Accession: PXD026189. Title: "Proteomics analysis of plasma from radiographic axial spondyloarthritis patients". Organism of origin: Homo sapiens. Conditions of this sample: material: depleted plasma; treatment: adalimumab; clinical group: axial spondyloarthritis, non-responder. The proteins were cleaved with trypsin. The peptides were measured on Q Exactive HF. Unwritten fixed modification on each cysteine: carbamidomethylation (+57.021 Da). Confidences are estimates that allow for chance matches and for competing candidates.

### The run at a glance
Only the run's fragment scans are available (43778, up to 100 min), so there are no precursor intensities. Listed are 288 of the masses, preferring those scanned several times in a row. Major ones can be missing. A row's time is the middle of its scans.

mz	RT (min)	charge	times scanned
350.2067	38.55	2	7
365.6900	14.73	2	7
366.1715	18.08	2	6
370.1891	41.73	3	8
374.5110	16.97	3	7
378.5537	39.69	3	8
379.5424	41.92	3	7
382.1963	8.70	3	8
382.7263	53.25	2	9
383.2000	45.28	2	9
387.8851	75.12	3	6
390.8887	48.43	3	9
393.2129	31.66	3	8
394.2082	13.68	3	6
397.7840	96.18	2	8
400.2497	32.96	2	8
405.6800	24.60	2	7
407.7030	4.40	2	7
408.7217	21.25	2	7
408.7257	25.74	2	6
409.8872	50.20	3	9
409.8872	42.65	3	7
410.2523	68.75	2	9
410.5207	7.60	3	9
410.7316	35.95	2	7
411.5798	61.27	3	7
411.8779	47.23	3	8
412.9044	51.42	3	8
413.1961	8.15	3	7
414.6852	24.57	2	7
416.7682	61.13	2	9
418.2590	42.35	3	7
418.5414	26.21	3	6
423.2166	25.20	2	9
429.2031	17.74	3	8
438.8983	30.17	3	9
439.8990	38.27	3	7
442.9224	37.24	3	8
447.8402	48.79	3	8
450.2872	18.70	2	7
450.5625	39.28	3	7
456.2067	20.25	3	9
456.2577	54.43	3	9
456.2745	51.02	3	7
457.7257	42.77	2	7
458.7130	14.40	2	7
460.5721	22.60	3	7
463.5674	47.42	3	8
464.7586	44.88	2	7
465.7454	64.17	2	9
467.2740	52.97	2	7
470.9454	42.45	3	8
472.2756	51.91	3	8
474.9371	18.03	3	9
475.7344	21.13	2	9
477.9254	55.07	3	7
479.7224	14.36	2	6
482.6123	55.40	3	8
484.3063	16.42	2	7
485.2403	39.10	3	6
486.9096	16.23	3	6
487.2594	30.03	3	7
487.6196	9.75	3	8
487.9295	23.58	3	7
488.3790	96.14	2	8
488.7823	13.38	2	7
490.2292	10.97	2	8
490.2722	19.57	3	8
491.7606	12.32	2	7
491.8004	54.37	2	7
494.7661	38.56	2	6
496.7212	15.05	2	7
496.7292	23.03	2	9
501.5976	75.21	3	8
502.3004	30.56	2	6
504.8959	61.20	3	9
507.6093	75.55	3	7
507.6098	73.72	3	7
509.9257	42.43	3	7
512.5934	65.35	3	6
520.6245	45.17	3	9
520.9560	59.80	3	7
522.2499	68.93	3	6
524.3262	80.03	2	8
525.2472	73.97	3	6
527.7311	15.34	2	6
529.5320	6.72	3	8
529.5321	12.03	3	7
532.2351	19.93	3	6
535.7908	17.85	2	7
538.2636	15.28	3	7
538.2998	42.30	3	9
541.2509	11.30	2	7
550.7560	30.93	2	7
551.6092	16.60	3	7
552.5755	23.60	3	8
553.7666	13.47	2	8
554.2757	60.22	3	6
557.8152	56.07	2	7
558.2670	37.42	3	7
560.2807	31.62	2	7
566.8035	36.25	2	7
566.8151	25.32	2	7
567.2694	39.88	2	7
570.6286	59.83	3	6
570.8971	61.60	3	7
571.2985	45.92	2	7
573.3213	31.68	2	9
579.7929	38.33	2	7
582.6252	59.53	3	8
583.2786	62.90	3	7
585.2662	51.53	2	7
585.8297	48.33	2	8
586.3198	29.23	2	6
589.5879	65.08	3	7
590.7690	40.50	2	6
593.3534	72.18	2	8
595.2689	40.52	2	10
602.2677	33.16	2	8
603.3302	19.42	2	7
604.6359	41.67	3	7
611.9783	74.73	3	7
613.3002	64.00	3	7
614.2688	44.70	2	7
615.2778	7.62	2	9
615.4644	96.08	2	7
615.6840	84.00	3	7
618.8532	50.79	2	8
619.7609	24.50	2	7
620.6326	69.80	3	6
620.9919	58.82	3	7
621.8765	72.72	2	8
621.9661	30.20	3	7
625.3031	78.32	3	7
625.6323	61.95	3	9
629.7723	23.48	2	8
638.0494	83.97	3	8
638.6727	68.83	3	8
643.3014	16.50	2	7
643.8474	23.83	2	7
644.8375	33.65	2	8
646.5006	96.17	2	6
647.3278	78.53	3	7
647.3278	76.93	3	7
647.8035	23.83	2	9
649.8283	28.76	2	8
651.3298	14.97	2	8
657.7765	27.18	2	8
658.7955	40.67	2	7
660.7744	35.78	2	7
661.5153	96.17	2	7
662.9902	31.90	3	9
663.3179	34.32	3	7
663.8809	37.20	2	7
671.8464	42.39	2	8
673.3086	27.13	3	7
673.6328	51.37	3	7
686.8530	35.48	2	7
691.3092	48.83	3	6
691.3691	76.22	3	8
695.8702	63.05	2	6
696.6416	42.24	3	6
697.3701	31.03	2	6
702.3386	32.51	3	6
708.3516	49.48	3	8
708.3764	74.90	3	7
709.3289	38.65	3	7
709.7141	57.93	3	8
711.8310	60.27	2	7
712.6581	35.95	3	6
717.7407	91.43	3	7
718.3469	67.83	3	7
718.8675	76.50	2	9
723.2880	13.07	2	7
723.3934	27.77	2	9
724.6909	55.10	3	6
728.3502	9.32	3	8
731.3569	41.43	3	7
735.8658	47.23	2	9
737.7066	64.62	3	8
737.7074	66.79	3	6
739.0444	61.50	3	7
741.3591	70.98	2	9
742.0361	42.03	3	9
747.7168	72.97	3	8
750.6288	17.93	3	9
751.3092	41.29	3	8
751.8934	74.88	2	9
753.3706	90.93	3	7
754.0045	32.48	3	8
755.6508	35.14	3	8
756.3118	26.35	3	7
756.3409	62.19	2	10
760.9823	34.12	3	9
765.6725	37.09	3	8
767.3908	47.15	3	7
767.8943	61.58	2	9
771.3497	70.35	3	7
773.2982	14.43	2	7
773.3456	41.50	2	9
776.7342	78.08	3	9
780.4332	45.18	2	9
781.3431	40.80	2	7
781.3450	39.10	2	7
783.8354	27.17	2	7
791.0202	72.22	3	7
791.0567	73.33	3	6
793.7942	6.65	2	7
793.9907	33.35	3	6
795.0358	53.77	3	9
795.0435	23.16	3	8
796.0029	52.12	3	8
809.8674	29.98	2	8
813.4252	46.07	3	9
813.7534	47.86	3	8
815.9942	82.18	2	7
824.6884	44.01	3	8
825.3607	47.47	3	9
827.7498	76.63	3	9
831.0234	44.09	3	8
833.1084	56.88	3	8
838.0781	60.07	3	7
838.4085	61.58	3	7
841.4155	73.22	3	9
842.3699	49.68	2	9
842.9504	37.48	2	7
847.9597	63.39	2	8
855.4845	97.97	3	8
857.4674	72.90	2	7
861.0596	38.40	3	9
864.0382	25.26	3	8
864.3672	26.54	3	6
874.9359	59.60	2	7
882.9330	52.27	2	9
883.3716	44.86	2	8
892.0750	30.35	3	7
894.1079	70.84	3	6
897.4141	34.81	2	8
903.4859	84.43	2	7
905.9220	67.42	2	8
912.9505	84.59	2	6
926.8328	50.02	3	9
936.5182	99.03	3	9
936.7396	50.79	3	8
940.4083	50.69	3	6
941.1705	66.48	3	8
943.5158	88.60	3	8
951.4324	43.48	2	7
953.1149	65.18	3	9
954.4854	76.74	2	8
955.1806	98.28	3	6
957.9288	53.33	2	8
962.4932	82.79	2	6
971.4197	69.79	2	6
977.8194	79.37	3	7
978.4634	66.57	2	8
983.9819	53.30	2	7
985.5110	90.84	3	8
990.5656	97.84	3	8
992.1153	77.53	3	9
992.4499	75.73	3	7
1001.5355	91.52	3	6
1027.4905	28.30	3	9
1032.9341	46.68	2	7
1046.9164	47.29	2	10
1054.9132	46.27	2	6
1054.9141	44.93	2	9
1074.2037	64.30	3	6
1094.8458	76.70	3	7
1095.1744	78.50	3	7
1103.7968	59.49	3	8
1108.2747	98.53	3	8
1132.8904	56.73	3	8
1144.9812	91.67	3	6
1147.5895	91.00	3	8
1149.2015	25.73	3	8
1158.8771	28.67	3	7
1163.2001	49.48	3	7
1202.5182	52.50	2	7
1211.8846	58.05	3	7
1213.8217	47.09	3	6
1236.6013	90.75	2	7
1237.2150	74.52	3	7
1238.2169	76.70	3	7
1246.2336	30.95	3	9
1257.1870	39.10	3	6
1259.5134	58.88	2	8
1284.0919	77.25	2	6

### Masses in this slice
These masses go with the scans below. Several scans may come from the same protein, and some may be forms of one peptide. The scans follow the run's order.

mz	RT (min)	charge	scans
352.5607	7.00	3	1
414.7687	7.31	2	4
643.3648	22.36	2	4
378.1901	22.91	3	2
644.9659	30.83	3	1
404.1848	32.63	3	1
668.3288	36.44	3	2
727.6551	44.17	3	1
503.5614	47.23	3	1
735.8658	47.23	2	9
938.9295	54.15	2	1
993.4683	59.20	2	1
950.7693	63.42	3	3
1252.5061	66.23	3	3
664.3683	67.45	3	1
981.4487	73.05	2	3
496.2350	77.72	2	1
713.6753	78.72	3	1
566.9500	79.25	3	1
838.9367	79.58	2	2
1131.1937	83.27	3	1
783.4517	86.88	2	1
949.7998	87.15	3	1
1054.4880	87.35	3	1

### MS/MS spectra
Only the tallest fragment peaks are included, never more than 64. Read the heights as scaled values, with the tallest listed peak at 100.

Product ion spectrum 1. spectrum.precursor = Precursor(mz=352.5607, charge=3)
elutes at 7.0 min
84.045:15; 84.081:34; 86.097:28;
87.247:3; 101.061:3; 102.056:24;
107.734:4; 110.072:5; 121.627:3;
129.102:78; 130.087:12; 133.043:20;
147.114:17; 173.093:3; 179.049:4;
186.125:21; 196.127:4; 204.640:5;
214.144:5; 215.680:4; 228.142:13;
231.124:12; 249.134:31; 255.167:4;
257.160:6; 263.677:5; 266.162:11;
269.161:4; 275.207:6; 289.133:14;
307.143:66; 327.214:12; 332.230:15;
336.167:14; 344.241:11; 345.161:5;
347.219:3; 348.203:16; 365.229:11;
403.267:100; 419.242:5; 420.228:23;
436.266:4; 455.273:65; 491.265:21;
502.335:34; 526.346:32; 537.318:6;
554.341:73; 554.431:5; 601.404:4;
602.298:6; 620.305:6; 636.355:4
Plausible peptides:
1) ARVQVVAGKK (high, 99%)
Ion assignments:
y4: 403.267
y1-H2O: 129.102
b5: 554.341
b4: 455.273
K-NH3 immonium: 84.081
y5: 502.335
a5: 526.346
y1: 147.114
y3: 332.230
Q-NH3 immonium: 84.045
b3: 327.214
y1-NH3: 130.087
internal-AGK: 257.160
y2: 275.207
b5-NH3: 537.318
b5-NH3²⁺: 269.161
y6: 601.404

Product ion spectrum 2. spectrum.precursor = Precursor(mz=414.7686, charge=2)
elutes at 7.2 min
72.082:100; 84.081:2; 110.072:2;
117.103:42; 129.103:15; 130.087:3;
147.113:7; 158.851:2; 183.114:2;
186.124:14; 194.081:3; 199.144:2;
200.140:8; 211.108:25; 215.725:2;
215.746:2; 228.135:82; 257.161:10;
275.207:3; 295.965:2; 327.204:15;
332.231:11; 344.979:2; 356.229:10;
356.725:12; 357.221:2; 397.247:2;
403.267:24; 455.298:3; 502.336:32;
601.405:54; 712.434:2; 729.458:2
Compared with scan 1, the neutral mass is about 227.14 Da lighter. The peaks in common include scan 1's y1, y2, y3, y4, y5 and y6. Shifted by that mass: that scan's b4 to 228.135 (b2 here), b5 to 327.204 (b3 here).
Plausible peptides:
1) VQVVAGKK (high, 99%)
Ion assignments:
V immonium: 72.082
b2: 228.135
y6: 601.405
y5: 502.336
b2-NH3: 211.108
y4: 403.267
y1-H2O: 129.103
b3: 327.204
internal-GK: 186.124
y7-NH3²⁺: 356.725
y3: 332.231
internal-AGK: 257.161
internal-VAGK: 356.229
a2: 200.140
y1: 147.113
y1-NH3: 130.087
y2: 275.207
K-NH3 immonium: 84.081
y7: 729.458
y7-NH3: 712.434
internal-VV: 199.144

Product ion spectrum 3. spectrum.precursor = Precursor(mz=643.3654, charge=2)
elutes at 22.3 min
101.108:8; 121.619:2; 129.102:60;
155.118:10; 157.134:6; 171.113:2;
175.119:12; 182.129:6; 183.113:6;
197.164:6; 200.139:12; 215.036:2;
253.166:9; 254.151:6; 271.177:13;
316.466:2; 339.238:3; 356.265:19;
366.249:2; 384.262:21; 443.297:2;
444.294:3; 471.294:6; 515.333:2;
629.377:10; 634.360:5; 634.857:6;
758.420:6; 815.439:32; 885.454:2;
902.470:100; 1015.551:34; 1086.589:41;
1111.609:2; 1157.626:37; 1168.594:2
Plausible peptides:
1) KAAISGENAGLVR (high, 99%)
Ion assignments:
y9: 902.470
y11: 1086.589
y12: 1157.626
y10: 1015.551
y8: 815.439
b4: 384.262
a4: 356.265
b3: 271.177
y1: 175.119
b2: 200.139
y6: 629.377
b3-H2O: 253.166
a1: 101.108
prec-NH3²⁺: 634.857
b2-H2O: 182.129
y7: 758.420
b3-NH3: 254.151
b2-NH3: 183.113
b5: 471.294
prec-H2O²⁺: 634.360
y4: 444.294
b12: 1111.609
y9-NH3: 885.454
y5: 515.333
internal-GL: 171.113
b4-H2O: 366.249
a5: 443.297

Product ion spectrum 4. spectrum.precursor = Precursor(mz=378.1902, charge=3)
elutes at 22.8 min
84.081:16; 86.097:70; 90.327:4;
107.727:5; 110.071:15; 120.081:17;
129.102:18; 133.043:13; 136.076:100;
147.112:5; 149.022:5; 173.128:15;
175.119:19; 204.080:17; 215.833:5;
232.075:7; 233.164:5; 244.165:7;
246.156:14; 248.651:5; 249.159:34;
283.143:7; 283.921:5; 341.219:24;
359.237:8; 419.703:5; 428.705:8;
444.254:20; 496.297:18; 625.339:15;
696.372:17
Plausible peptides:
1) YICAEHLAR (high, 99%)
Ion assignments:
Y immonium: 136.076
L/I immonium: 86.097
a2: 249.159
y1: 175.119
y4: 496.297
y6: 696.372
internal-CA-CO: 204.080
y5: 625.339
H immonium: 110.071
y2: 246.156
C(cam) immonium: 133.043
y3: 359.237
y7²⁺: 428.705
internal-CA: 232.075
y7-H2O²⁺: 419.703
y4²⁺: 248.651

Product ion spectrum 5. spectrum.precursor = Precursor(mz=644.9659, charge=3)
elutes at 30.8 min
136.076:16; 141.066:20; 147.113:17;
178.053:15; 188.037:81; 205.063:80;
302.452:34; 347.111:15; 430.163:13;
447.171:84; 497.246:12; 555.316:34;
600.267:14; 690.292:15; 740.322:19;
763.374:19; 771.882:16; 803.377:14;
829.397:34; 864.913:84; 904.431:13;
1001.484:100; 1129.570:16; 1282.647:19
Plausible peptides:
1) GM[+15.9949]ADQDGLKPTIDKPSED (high, 99%)
Ion assignments:
y9: 1001.484
y4: 447.171
y16²⁺: 864.913
b2: 205.063
y15²⁺: 829.397
internal-PTIDK: 555.316
b2-CH4SO: 141.066
y12-NH3: 1282.647
y14-NH3²⁺: 763.374
b8-CH4SO: 740.322
y14²⁺: 771.882
y10: 1129.570
y6: 690.292
y7: 803.377
y8: 904.431

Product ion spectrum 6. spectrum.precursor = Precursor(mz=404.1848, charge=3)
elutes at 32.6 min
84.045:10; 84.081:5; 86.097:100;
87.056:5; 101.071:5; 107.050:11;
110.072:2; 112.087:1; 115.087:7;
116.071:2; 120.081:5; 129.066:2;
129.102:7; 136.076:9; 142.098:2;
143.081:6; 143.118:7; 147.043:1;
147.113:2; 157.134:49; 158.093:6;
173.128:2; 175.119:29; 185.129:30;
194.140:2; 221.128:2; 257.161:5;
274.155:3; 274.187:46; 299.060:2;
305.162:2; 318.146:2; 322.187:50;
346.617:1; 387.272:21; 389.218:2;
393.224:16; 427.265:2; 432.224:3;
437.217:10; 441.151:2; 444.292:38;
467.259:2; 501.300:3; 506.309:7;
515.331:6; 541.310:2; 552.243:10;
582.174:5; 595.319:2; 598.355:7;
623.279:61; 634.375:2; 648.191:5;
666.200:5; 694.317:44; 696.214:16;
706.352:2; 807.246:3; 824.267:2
Against scan 3, the neutral mass is about 75.18 Da lighter. Shared peaks include scan 3's y1, y4 and y5.
Plausible peptides:
1) AAISGENAGLVR + an iron(III) ion in place of three protons (+52.911 Da) (site open) (fairly high, 90%)
Ion assignments:
L/I immonium: 86.097
internal-AI-CO: 157.134
y2: 274.187
y4: 444.292
internal-AI: 185.129
y1: 175.119
y3: 387.272
b7: 696.214
a2: 115.087
b2: 143.081
y1-NH3: 158.093
y5: 515.331
internal-AG-CO: 101.071
y2-NH3: 257.161
b6: 582.174
N immonium: 87.056
b9-NH3: 807.246
y3²⁺: 194.140
b9: 824.267
y4-NH3: 427.265
internal-AG: 129.066
R-NH3 immonium: 112.087

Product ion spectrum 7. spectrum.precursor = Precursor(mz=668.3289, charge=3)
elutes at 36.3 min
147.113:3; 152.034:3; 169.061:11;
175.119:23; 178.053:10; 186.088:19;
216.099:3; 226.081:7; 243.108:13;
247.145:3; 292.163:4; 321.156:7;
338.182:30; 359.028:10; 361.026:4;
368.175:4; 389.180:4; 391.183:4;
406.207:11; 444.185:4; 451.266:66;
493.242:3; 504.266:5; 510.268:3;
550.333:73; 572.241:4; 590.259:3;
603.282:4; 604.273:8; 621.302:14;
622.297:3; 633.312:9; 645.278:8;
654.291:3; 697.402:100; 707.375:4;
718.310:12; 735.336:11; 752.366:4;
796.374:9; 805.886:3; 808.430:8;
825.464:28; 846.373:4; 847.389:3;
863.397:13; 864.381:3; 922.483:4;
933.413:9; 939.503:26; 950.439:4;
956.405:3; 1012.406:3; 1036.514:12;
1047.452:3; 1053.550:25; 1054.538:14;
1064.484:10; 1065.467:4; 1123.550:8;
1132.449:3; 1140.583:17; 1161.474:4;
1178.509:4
Plausible peptides:
1) KYNSQNQSNNQFVLYR (high, 99%)
Ion assignments:
y5: 697.402
y4: 550.333
y3: 451.266
y2: 338.182
y6: 825.464
y7: 939.503
y8: 1053.550
y1: 175.119
y9: 1140.583
b5: 621.302
internal-QN: 243.108
b7: 863.397
b6-NH3: 718.310
y8-NH3: 1036.514
b3: 406.207
b6: 735.336
b9: 1064.484
b8-NH3: 933.413
y6-NH3: 808.430
b5-NH3: 604.273
y9-NH3: 1123.550
b11-NH3²⁺: 645.278
y2-NH3: 321.156
y7-NH3: 922.483
b7-NH3: 846.373
b8: 950.439
b10: 1178.509
b5-H2O: 603.282
b6²⁺: 368.175
b2: 292.163
internal-NSQN: 444.185
b10-NH3: 1161.474
b3-NH3: 389.180
b4: 493.242
internal-FV: 247.145
b9-NH3: 1047.452
internal-SQ: 216.099

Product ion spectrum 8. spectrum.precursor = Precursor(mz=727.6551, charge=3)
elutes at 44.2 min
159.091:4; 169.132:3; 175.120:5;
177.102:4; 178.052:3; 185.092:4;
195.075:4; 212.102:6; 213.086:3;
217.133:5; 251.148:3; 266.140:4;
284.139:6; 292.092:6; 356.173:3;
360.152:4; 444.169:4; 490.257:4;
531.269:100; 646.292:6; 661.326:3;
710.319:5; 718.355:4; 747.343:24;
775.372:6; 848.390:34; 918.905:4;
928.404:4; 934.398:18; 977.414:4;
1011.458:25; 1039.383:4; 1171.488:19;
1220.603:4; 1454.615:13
Plausible peptides:
1) NPDSGKQPWCYTTDPCVR (high, 99%)
Ion assignments:
y4: 531.269
y7: 848.390
y8: 1011.458
y6: 747.343
y9: 1171.488
y11: 1454.615
b2: 212.102
internal-PW: 284.139
y5: 646.292
y1: 175.120
b7-NH3: 710.319
internal-PWC: 444.169
W immonium: 159.091
b2-NH3: 195.075
y4²⁺: 266.140
internal-PD-CO: 185.092
y15-H2O²⁺: 918.905
internal-PD: 213.086

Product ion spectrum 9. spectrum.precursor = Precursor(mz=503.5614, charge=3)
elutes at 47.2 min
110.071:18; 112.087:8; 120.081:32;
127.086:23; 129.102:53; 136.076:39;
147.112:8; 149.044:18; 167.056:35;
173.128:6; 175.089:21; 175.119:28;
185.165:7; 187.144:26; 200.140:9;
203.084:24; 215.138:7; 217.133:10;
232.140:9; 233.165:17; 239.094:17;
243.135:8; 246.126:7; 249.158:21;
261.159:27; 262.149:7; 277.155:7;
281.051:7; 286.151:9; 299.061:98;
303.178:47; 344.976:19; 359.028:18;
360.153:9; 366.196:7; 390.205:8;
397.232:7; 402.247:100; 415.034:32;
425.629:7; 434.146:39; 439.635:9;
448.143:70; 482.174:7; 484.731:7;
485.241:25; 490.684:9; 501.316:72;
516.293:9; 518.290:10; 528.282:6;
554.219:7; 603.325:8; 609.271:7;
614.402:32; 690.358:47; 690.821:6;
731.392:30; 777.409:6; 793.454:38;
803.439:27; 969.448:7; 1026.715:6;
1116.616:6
Plausible peptides:
1) QYYEGSEIVVAGR plus a calcium ion in place of two protons (+37.947 Da), site not determined (fairly high, 90%)
Ion assignments:
y4: 402.247
y5: 501.316
y3: 303.178
Y immonium: 136.076
y6: 614.402
y1: 175.119
y3-NH3: 286.151
y2: 232.140
R-NH3 immonium: 112.087
y11²⁺: 609.271
y12²⁺: 690.821

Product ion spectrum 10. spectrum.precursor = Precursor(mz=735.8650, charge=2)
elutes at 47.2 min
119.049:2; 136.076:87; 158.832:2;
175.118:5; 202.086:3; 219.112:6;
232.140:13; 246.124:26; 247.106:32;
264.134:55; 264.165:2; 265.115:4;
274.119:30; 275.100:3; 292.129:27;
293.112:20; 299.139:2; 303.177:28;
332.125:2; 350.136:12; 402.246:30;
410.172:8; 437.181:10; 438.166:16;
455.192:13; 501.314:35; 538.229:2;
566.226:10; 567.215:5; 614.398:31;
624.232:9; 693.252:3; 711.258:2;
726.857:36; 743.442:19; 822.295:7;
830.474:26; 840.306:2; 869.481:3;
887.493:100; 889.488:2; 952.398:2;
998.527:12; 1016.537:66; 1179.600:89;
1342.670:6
Against scan 9, the neutral mass is about 37.95 Da lighter. Recurring here: that scan's y1, y2, y3, y4, y5 and y6.
Plausible peptides:
1) QYYEGSEIVVAGR (high, 99%)
Ion assignments:
y9: 887.493
y11: 1179.600
Y immonium: 136.076
y10: 1016.537
a2: 264.134
prec-H2O²⁺: 726.857
y5: 501.314
y6: 614.398
y4: 402.246
b2-H2O: 274.119
y3: 303.177
b2: 292.129
y8: 830.474
internal-YE: 293.112
y7: 743.442
b3-NH3: 438.166
y2: 232.140
b3: 455.192
internal-YEG: 350.136
y10-H2O: 998.527
b3-H2O: 437.181
b4-H2O: 566.226
b5-NH3: 624.232
y12: 1342.670
y1: 175.118
y9-H2O: 869.481
b2-NH3: 275.100
b6-NH3: 711.258
b8-H2O: 952.398
b7-NH3: 840.306
internal-YEG-H2O: 332.125

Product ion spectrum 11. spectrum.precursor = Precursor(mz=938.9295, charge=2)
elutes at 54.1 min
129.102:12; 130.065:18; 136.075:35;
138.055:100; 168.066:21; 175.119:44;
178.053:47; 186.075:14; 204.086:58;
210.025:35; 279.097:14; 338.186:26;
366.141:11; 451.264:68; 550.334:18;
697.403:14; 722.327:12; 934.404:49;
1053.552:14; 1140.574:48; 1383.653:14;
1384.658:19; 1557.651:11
Plausible peptides:
1) YN[+0.9840]SQN[+0.9840]QSNNQFVLYR (low, 45%)
2) YN[+0.9840]SQNQ[+0.9840]SNNQFVLYR (low, 45%)
3) YN[+0.9840]SQ[+0.9840]NQSNNQFVLYR (very low, 5%)
Localization is not certain.
Ion assignments (top candidate):
y3: 451.264
y9: 1140.574
y1: 175.119
Y immonium: 136.075
y2: 338.186
y11 13C: 1384.658
y4: 550.334
y8: 1053.552
y5: 697.403
y11: 1383.653
b2: 279.097

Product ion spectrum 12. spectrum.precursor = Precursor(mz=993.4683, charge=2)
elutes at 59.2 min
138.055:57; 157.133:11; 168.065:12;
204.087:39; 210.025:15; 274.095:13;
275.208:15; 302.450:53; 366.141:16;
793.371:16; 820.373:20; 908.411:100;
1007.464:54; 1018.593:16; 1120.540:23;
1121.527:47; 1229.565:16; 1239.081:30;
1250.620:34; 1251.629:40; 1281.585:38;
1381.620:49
Plausible peptides:
1) QEFSITCLVDEEEMKK (fairly high, 90%)
Ion assignments:
y7: 908.411
y8: 1007.464
y11: 1381.620
y9: 1120.540
y6: 793.371
y2: 275.208

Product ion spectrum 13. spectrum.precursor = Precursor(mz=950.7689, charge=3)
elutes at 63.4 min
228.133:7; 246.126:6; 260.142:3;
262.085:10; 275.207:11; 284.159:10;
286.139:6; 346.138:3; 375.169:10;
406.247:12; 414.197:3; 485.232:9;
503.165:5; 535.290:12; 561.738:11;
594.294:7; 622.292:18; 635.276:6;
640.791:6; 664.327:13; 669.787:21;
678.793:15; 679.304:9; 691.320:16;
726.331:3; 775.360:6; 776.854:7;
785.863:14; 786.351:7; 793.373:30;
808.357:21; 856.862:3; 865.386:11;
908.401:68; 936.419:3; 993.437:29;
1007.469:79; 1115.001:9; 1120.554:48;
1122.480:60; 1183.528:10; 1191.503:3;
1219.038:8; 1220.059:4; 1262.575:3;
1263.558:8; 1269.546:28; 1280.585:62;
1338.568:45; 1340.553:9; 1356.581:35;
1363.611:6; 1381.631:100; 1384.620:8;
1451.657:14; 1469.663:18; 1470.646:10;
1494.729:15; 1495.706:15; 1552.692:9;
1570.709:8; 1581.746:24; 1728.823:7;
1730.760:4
Compared with scan 12, the neutral mass is about 864.36 Da heavier. The peaks in common include scan 12's y2, y6, y7, y8, y9 and y11.
Plausible peptides:
1) ADVQAHGEGQEFSITCLVDEEEMKK (high, 99%)
Ion assignments:
y11: 1381.631
y8: 1007.469
y7: 908.401
y10: 1280.585
b11: 1122.480
y9: 1120.554
b13-H2O: 1338.568
b13: 1356.581
y6: 793.373
b10: 993.437
b12: 1269.546
y13: 1581.746
b13-H2O²⁺: 669.787
b8: 808.357
b6: 622.292
b14: 1469.663
y11²⁺: 691.320
b13²⁺: 678.793
b14-H2O: 1451.657
b15²⁺: 785.863
y5: 664.327
y3: 406.247
y4: 535.290
y2: 275.207
b11²⁺: 561.738
b9: 865.386
y20²⁺: 1183.528
internal-TC: 262.085
internal-ITC: 375.169
y19²⁺: 1115.001
b5: 485.232
b15-H2O: 1552.692
y10-NH3: 1263.558
b15: 1570.709
a6: 594.294
internal-VQ: 228.133
b15-H2O²⁺: 776.854
y14: 1728.823
y10²⁺: 640.791
y11-H2O: 1363.611
y6-H2O: 775.360
b3: 286.139
b12²⁺: 635.276
b16-H2O²⁺: 856.862
y10-H2O: 1262.575
internal-MK: 260.142
b4: 414.197
b14-H2O²⁺: 726.331

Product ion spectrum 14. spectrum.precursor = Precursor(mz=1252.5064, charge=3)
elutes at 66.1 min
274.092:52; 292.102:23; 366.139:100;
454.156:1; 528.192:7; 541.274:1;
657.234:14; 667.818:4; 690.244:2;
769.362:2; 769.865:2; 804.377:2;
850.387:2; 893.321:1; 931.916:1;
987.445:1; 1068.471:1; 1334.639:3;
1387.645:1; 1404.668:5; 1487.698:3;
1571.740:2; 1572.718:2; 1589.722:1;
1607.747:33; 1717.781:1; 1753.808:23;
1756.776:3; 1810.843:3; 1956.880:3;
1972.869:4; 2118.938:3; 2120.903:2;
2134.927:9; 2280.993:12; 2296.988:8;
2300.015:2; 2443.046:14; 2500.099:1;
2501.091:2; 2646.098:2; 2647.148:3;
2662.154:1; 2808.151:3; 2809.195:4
Plausible peptides: not identified

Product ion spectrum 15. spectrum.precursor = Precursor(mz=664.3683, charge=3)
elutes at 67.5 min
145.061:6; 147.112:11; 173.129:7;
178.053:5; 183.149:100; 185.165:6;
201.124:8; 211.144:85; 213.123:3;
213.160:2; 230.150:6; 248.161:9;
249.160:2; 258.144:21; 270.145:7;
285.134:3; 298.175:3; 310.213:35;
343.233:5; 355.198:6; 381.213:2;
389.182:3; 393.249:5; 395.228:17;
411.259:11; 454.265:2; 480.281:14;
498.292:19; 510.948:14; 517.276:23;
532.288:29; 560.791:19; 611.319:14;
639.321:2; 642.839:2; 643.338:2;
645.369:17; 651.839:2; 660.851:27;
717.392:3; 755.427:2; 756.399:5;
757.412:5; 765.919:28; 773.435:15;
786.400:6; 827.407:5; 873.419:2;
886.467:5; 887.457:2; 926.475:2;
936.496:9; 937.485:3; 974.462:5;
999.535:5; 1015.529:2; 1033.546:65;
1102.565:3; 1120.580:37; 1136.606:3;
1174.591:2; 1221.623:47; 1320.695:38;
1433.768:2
Plausible peptides: no peptide assigned

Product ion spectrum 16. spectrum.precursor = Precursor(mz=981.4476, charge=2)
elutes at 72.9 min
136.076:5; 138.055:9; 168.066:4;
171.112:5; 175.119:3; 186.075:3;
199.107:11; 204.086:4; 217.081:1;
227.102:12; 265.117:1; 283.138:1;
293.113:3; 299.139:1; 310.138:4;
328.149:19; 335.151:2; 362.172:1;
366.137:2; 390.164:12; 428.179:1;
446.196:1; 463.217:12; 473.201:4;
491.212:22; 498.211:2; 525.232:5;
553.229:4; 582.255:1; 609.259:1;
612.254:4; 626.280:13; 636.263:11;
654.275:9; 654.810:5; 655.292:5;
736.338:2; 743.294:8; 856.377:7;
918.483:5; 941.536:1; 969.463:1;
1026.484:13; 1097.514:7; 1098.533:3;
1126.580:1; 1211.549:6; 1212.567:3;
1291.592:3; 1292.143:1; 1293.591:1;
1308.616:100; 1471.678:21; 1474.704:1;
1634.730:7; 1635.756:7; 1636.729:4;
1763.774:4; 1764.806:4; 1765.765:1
Plausible peptides:
1) TPEYYPNAGLIMNYCR (high, 99%)
Ion assignments:
y11: 1308.616
b4: 491.212
y12: 1471.678
b3: 328.149
a5: 626.280
y8: 1026.484
internal-PEY: 390.164
internal-PE: 227.102
a4: 463.217
b2: 199.107
b5-H2O: 636.263
b5: 654.275
y5: 743.294
y13: 1634.730
y6: 856.377
y9: 1097.514
y11²⁺: 654.810
a2: 171.112
Y immonium: 136.076
b3-H2O: 310.138
b4-H2O: 473.201
y14: 1763.774
y4: 612.254
internal-PEYY: 553.229
internal-EY: 293.113
y11-NH3: 1291.592
y1: 175.119
y2: 335.151
y12²⁺: 736.338
y3: 498.211
y7: 969.463
internal-PNA: 283.138
internal-EY-CO: 265.117

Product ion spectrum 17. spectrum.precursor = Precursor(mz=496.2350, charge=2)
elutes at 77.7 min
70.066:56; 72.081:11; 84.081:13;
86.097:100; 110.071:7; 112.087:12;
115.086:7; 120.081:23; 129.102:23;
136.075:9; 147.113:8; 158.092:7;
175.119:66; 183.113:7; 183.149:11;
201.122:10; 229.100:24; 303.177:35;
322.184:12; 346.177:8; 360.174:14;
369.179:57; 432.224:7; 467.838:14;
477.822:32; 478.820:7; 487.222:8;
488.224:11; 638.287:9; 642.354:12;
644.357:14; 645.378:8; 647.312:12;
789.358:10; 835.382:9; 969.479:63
Plausible peptides: no reliable match

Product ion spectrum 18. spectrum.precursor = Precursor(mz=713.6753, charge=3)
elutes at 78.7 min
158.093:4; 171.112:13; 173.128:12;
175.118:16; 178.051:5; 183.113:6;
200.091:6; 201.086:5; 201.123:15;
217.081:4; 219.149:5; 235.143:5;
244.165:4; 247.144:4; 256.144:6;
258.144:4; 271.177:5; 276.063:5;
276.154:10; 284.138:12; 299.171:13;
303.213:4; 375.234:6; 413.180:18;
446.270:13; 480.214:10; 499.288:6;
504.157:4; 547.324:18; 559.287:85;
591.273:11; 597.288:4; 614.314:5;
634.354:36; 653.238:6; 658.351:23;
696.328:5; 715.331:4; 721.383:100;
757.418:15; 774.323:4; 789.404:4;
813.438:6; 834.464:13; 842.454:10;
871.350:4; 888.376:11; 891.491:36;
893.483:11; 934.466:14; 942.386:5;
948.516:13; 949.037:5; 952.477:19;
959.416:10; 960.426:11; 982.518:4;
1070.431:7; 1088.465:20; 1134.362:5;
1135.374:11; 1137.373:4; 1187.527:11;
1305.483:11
Plausible peptides: no peptide assigned

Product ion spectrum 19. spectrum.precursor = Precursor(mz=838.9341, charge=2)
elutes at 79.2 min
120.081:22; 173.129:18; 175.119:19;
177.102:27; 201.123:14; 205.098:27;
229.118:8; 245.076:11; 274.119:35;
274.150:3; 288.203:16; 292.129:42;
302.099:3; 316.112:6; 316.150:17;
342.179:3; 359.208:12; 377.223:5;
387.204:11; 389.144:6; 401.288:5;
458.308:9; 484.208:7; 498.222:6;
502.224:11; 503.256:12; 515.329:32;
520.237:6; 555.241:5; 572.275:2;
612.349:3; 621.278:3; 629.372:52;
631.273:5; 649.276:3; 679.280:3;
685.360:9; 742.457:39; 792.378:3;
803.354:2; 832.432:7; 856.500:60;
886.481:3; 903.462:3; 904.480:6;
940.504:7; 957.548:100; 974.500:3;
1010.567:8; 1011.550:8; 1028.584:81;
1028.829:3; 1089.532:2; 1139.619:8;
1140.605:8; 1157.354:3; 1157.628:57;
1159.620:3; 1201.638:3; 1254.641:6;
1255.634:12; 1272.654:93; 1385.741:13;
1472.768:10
Plausible peptides:
1) GFSLDEATNLNGGLLR (high, 99%)
Ion assignments:
y9: 957.548
y12: 1272.654
y10: 1028.584
y8: 856.500
y11: 1157.628
y6: 629.372
b3: 292.129
y7: 742.457
b3-H2O: 274.119
y5: 515.329
b2: 205.098
a2: 177.102
F immonium: 120.081
y1: 175.119
internal-SL-CO: 173.129
internal-SLD: 316.150
y2: 288.203
internal-SL: 201.123
y13: 1385.741
y12-NH3: 1255.634
b5-H2O: 502.224
b4-H2O: 387.204
internal-DE: 245.076
y14: 1472.768
y4: 458.308
internal-LD: 229.118
y10-NH3: 1011.550
y11-NH3: 1140.605
y11-H2O: 1139.619
y10-H2O: 1010.567
y12-H2O: 1254.641
internal-DEA: 316.112
b5: 520.237
y3: 401.288
b6-H2O: 631.273
internal-NLN: 342.179
y6-NH3: 612.349
b6: 649.276
b8-H2O: 803.354

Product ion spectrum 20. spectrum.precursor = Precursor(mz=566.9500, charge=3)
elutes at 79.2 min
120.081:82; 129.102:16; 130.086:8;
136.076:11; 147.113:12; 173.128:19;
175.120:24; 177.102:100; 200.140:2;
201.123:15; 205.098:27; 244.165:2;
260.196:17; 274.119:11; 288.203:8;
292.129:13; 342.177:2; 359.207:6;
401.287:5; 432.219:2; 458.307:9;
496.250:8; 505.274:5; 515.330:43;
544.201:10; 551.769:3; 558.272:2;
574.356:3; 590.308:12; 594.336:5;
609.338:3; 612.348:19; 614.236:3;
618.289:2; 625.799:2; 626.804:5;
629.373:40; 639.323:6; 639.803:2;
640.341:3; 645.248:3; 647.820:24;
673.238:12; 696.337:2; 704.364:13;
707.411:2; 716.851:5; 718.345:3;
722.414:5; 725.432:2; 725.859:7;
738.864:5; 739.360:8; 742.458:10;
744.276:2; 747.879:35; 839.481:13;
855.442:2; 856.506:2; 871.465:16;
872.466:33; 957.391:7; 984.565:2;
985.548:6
Relative to scan 19, the neutral mass is about 21.97 Da heavier. Shared peaks include that scan's y1, y2, y3, y4, y5, y6, y7 and y8.
Plausible peptides:
1) GFSLDEATNLNGGLLR, carrying a sodium ion in place of a proton (+21.982 Da) at an undetermined site (fairly high, 90%)
Ion assignments:
a2: 177.102
F immonium: 120.081
y5: 515.330
y6: 629.373
y14²⁺: 747.879
b2: 205.098
y1: 175.120
y12²⁺: 647.820
y6-NH3: 612.348
internal-SL-CO: 173.128
internal-SL: 201.123
b3: 292.129
y8-NH3: 839.481
y13²⁺: 704.364
y11²⁺: 590.308
b3-H2O: 274.119
y7: 742.458
y4: 458.307
y2: 288.203
y14-NH3²⁺: 739.360
b9: 957.391
y3: 401.287
y8: 856.506
y7-NH3: 725.432
internal-NLN: 342.177

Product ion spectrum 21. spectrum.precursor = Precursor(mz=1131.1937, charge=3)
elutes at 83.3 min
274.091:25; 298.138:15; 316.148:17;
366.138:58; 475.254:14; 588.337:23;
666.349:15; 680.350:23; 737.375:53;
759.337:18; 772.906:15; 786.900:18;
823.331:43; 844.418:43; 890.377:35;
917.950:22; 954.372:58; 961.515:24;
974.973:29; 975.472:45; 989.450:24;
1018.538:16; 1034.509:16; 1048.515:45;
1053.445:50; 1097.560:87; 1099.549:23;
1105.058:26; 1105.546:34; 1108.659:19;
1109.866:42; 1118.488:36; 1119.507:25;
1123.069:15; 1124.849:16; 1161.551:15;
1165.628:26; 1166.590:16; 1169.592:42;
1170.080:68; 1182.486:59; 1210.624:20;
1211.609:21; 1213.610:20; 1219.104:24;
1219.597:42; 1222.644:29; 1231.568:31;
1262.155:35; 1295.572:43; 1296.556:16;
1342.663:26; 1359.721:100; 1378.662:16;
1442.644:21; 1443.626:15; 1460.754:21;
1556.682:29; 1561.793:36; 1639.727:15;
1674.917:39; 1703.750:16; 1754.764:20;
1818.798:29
Plausible peptides:
1) GRFPLYNLGFGHNVDFNFLEVMSM[+15.9949]ENNGR picked at isotope +1 (fairly high, 90%)
Ion assignments:
b12: 1359.721
y10: 1182.486
y8: 954.372
b13²⁺: 737.375
y9: 1053.445
b17²⁺ 13C: 975.472
b18²⁺: 1048.515
y7: 823.331
y11: 1295.572
b15²⁺: 844.418
b21²⁺ 13C: 1219.597
b20²⁺: 1169.592
y10-CH4SO: 1118.488
y8-CH4SO: 890.377
y11-CH4SO: 1231.568
b11: 1222.644
b17²⁺: 974.973
y13: 1556.682
y15: 1818.798
b10: 1165.628
b12-NH3: 1342.663
b19²⁺: 1105.058
b21²⁺: 1219.104
y9-CH4SO: 989.450
b8: 961.515
b12²⁺: 680.350
b16²⁺: 917.950
y12: 1442.644
b14²⁺: 786.900
y7-CH4SO: 759.337
b9: 1018.538
prec-H2O³⁺: 1124.849
y14: 1703.750

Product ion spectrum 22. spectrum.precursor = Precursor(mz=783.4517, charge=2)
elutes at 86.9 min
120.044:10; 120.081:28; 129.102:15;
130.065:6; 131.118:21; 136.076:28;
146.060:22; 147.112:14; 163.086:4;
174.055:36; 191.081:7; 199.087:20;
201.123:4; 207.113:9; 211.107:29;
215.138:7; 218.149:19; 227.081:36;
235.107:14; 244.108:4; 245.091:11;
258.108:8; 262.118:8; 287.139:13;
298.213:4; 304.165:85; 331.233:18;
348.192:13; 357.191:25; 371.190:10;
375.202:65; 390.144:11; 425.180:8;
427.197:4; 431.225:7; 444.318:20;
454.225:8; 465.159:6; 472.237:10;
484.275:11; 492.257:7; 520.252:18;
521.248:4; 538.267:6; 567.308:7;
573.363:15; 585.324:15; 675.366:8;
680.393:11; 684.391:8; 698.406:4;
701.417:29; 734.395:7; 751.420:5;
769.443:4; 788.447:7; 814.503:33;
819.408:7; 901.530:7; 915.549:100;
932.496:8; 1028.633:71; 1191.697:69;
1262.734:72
Plausible peptides:
1) LW[+3.9949]AYLTIQELLAK (fairly high, 85%)
2) none of these (very low, 15%)
Ion assignments:
y8: 915.549
b2: 304.165
y11: 1262.734
y9: 1028.633
y10: 1191.697
b3: 375.202
y7: 814.503
y6: 701.417
Y immonium: 136.076
b3-H2O: 357.191
y4: 444.318
y2: 218.149
b4-H2O: 520.252
y3: 331.233
y5: 573.363
y1-H2O: 129.102
y1: 147.112
internal-AY: 235.107
internal-AYL: 348.192
internal-IQEL: 484.275
internal-TIQE: 472.237
internal-IQE: 371.190
internal-AY-CO: 207.113
internal-W[+3.9949]AY: 425.180
y6-NH3: 684.391
internal-QE: 258.108
internal-W[+3.9949]A: 262.118
internal-LT: 215.138
b4: 538.267
internal-LLA: 298.213
y2-NH3: 201.123

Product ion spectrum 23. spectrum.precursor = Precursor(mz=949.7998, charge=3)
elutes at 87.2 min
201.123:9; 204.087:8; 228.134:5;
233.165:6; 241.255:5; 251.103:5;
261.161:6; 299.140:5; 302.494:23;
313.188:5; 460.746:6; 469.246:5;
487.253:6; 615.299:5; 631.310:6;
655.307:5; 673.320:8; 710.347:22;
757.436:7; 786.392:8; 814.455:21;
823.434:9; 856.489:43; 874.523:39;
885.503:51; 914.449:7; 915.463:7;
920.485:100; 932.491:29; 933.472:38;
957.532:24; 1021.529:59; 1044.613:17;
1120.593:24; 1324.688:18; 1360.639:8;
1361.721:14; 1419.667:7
Plausible peptides:
1) AN[+0.9840]LSSQALQMSLDYGFVTPLTSM[+15.9949]SIR (low, 45%)
2) ANLSSQ[+0.9840]ALQMSLDYGFVTPLTSM[+15.9949]SIR (low, 40%)
3) none of these (very low, 15%)
Localization is not certain.
Ion assignments (top candidate):
y8: 920.485
y9: 1021.529
y8-CH4SO: 856.489
y10: 1120.593
y9-CH4SO: 957.532
y6: 710.347
y12: 1324.688
internal-LS: 201.123
y7: 823.434
b7: 673.320
b13: 1360.639
b8: 786.392
b9: 914.449
y8²⁺: 460.746
b7-H2O: 655.307
internal-QAL: 313.188

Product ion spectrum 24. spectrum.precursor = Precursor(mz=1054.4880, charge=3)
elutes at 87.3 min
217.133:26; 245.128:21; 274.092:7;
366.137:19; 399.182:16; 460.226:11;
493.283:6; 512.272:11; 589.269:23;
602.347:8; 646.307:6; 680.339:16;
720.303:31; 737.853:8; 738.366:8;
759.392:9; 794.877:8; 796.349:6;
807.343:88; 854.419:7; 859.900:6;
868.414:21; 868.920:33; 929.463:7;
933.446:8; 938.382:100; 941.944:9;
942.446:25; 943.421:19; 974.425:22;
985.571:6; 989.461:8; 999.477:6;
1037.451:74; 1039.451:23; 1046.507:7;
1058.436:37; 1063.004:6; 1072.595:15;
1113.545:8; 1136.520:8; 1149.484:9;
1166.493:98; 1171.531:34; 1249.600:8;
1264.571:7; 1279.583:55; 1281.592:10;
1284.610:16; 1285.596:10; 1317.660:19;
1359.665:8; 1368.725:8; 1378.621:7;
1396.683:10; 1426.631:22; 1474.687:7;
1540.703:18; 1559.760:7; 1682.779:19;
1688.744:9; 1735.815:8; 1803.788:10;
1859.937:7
Plausible peptides:
1) FPLYNLGFGHNVDFNFLEVMSMENNGR (high, 99%)
Ion assignments:
y8: 938.382
y10: 1166.493
y7: 807.343
y9: 1037.451
y11: 1279.583
b15²⁺ 13C: 868.920
y6: 720.303
a2: 217.133
y5: 589.269
y12: 1426.631
b15²⁺: 868.414
b2: 245.128
y13: 1540.703
b12²⁺: 680.339
y4: 460.226
b16²⁺: 941.944
y10-NH3: 1149.484
b15: 1735.815
b13²⁺: 737.853
b12: 1359.665
b16-NH3²⁺: 933.446
b13: 1474.687
b18²⁺: 1063.004
b15-NH3²⁺: 859.900

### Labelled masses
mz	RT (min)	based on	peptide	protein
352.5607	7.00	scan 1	ARVQVVAGKK	KNG1
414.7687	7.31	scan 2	VQVVAGKK	KNG1
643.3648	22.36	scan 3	KAAISGENAGLVR	ITIH1
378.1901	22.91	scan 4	YICAEHLAR	LPA
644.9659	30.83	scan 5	GM[+15.9949]ADQDGLKPTIDKPSED	ITIH1
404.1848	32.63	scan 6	AAISGENAGLVR with an iron(III) ion in place of three protons (+52.911 Da); the site is not settled	ITIH1
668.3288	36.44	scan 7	KYNSQNQSNNQFVLYR	KNG1
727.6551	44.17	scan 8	NPDSGKQPWCYTTDPCVR	LPA
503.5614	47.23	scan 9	QYYEGSEIVVAGR with a calcium ion in place of two protons (+37.947 Da) (unlocalised)	ITIH1
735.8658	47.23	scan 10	QYYEGSEIVVAGR	ITIH1
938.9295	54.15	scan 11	YN[+0.9840]SQN[+0.9840]QSNNQFVLYR (site uncertain)	KNG1
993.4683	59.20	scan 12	QEFSITCLVDEEEMKK	ITIH1
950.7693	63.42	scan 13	ADVQAHGEGQEFSITCLVDEEEMKK	ITIH1
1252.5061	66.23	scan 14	not assigned	-
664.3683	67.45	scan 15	not assigned	-
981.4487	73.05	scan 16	TPEYYPNAGLIMNYCR	LPA
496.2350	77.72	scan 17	not assigned	-
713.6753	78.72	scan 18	not assigned	-
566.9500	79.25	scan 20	GFSLDEATNLNGGLLR with a sodium ion in place of a proton (+21.982 Da); the site is not settled	ITIH1
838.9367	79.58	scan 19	GFSLDEATNLNGGLLR	ITIH1
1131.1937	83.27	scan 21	GRFPLYNLGFGHNVDFNFLEVMSM[+15.9949]ENNGR picked at isotope +1	ITIH1
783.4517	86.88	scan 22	LW[+3.9949]AYLTIQELLAK	ITIH1
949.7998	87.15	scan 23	AN[+0.9840]LSSQALQMSLDYGFVTPLTSM[+15.9949]SIR (site uncertain)	ITIH1
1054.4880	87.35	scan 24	FPLYNLGFGHNVDFNFLEVMSMENNGR	ITIH1

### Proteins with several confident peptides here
- Scans 1, 2, 7 and 11: 4 peptides of Kininogen-1 (KNG1, P01042). These scans cover residues 43-58 and 307-316 of its 644 residues.
- Scans 3, 5, 6, 9, 10, 12, 13, 19, 20, 21, 22, 23 and 24: 11 peptides of Inter-alpha-trypsin inhibitor heavy chain H1 (ITIH1, P19827). These scans cover residues 125-137, 361-376, 426-454, 502-514, 525-549, 565-577 and 587-630 of its 911 residues.
- Scans 4, 8 and 16: 3 peptides of Apolipoprotein(a) (LPA, P08519). These scans cover residues 177-192, 1553-1570 and 1973-1981 of its 2040 residues.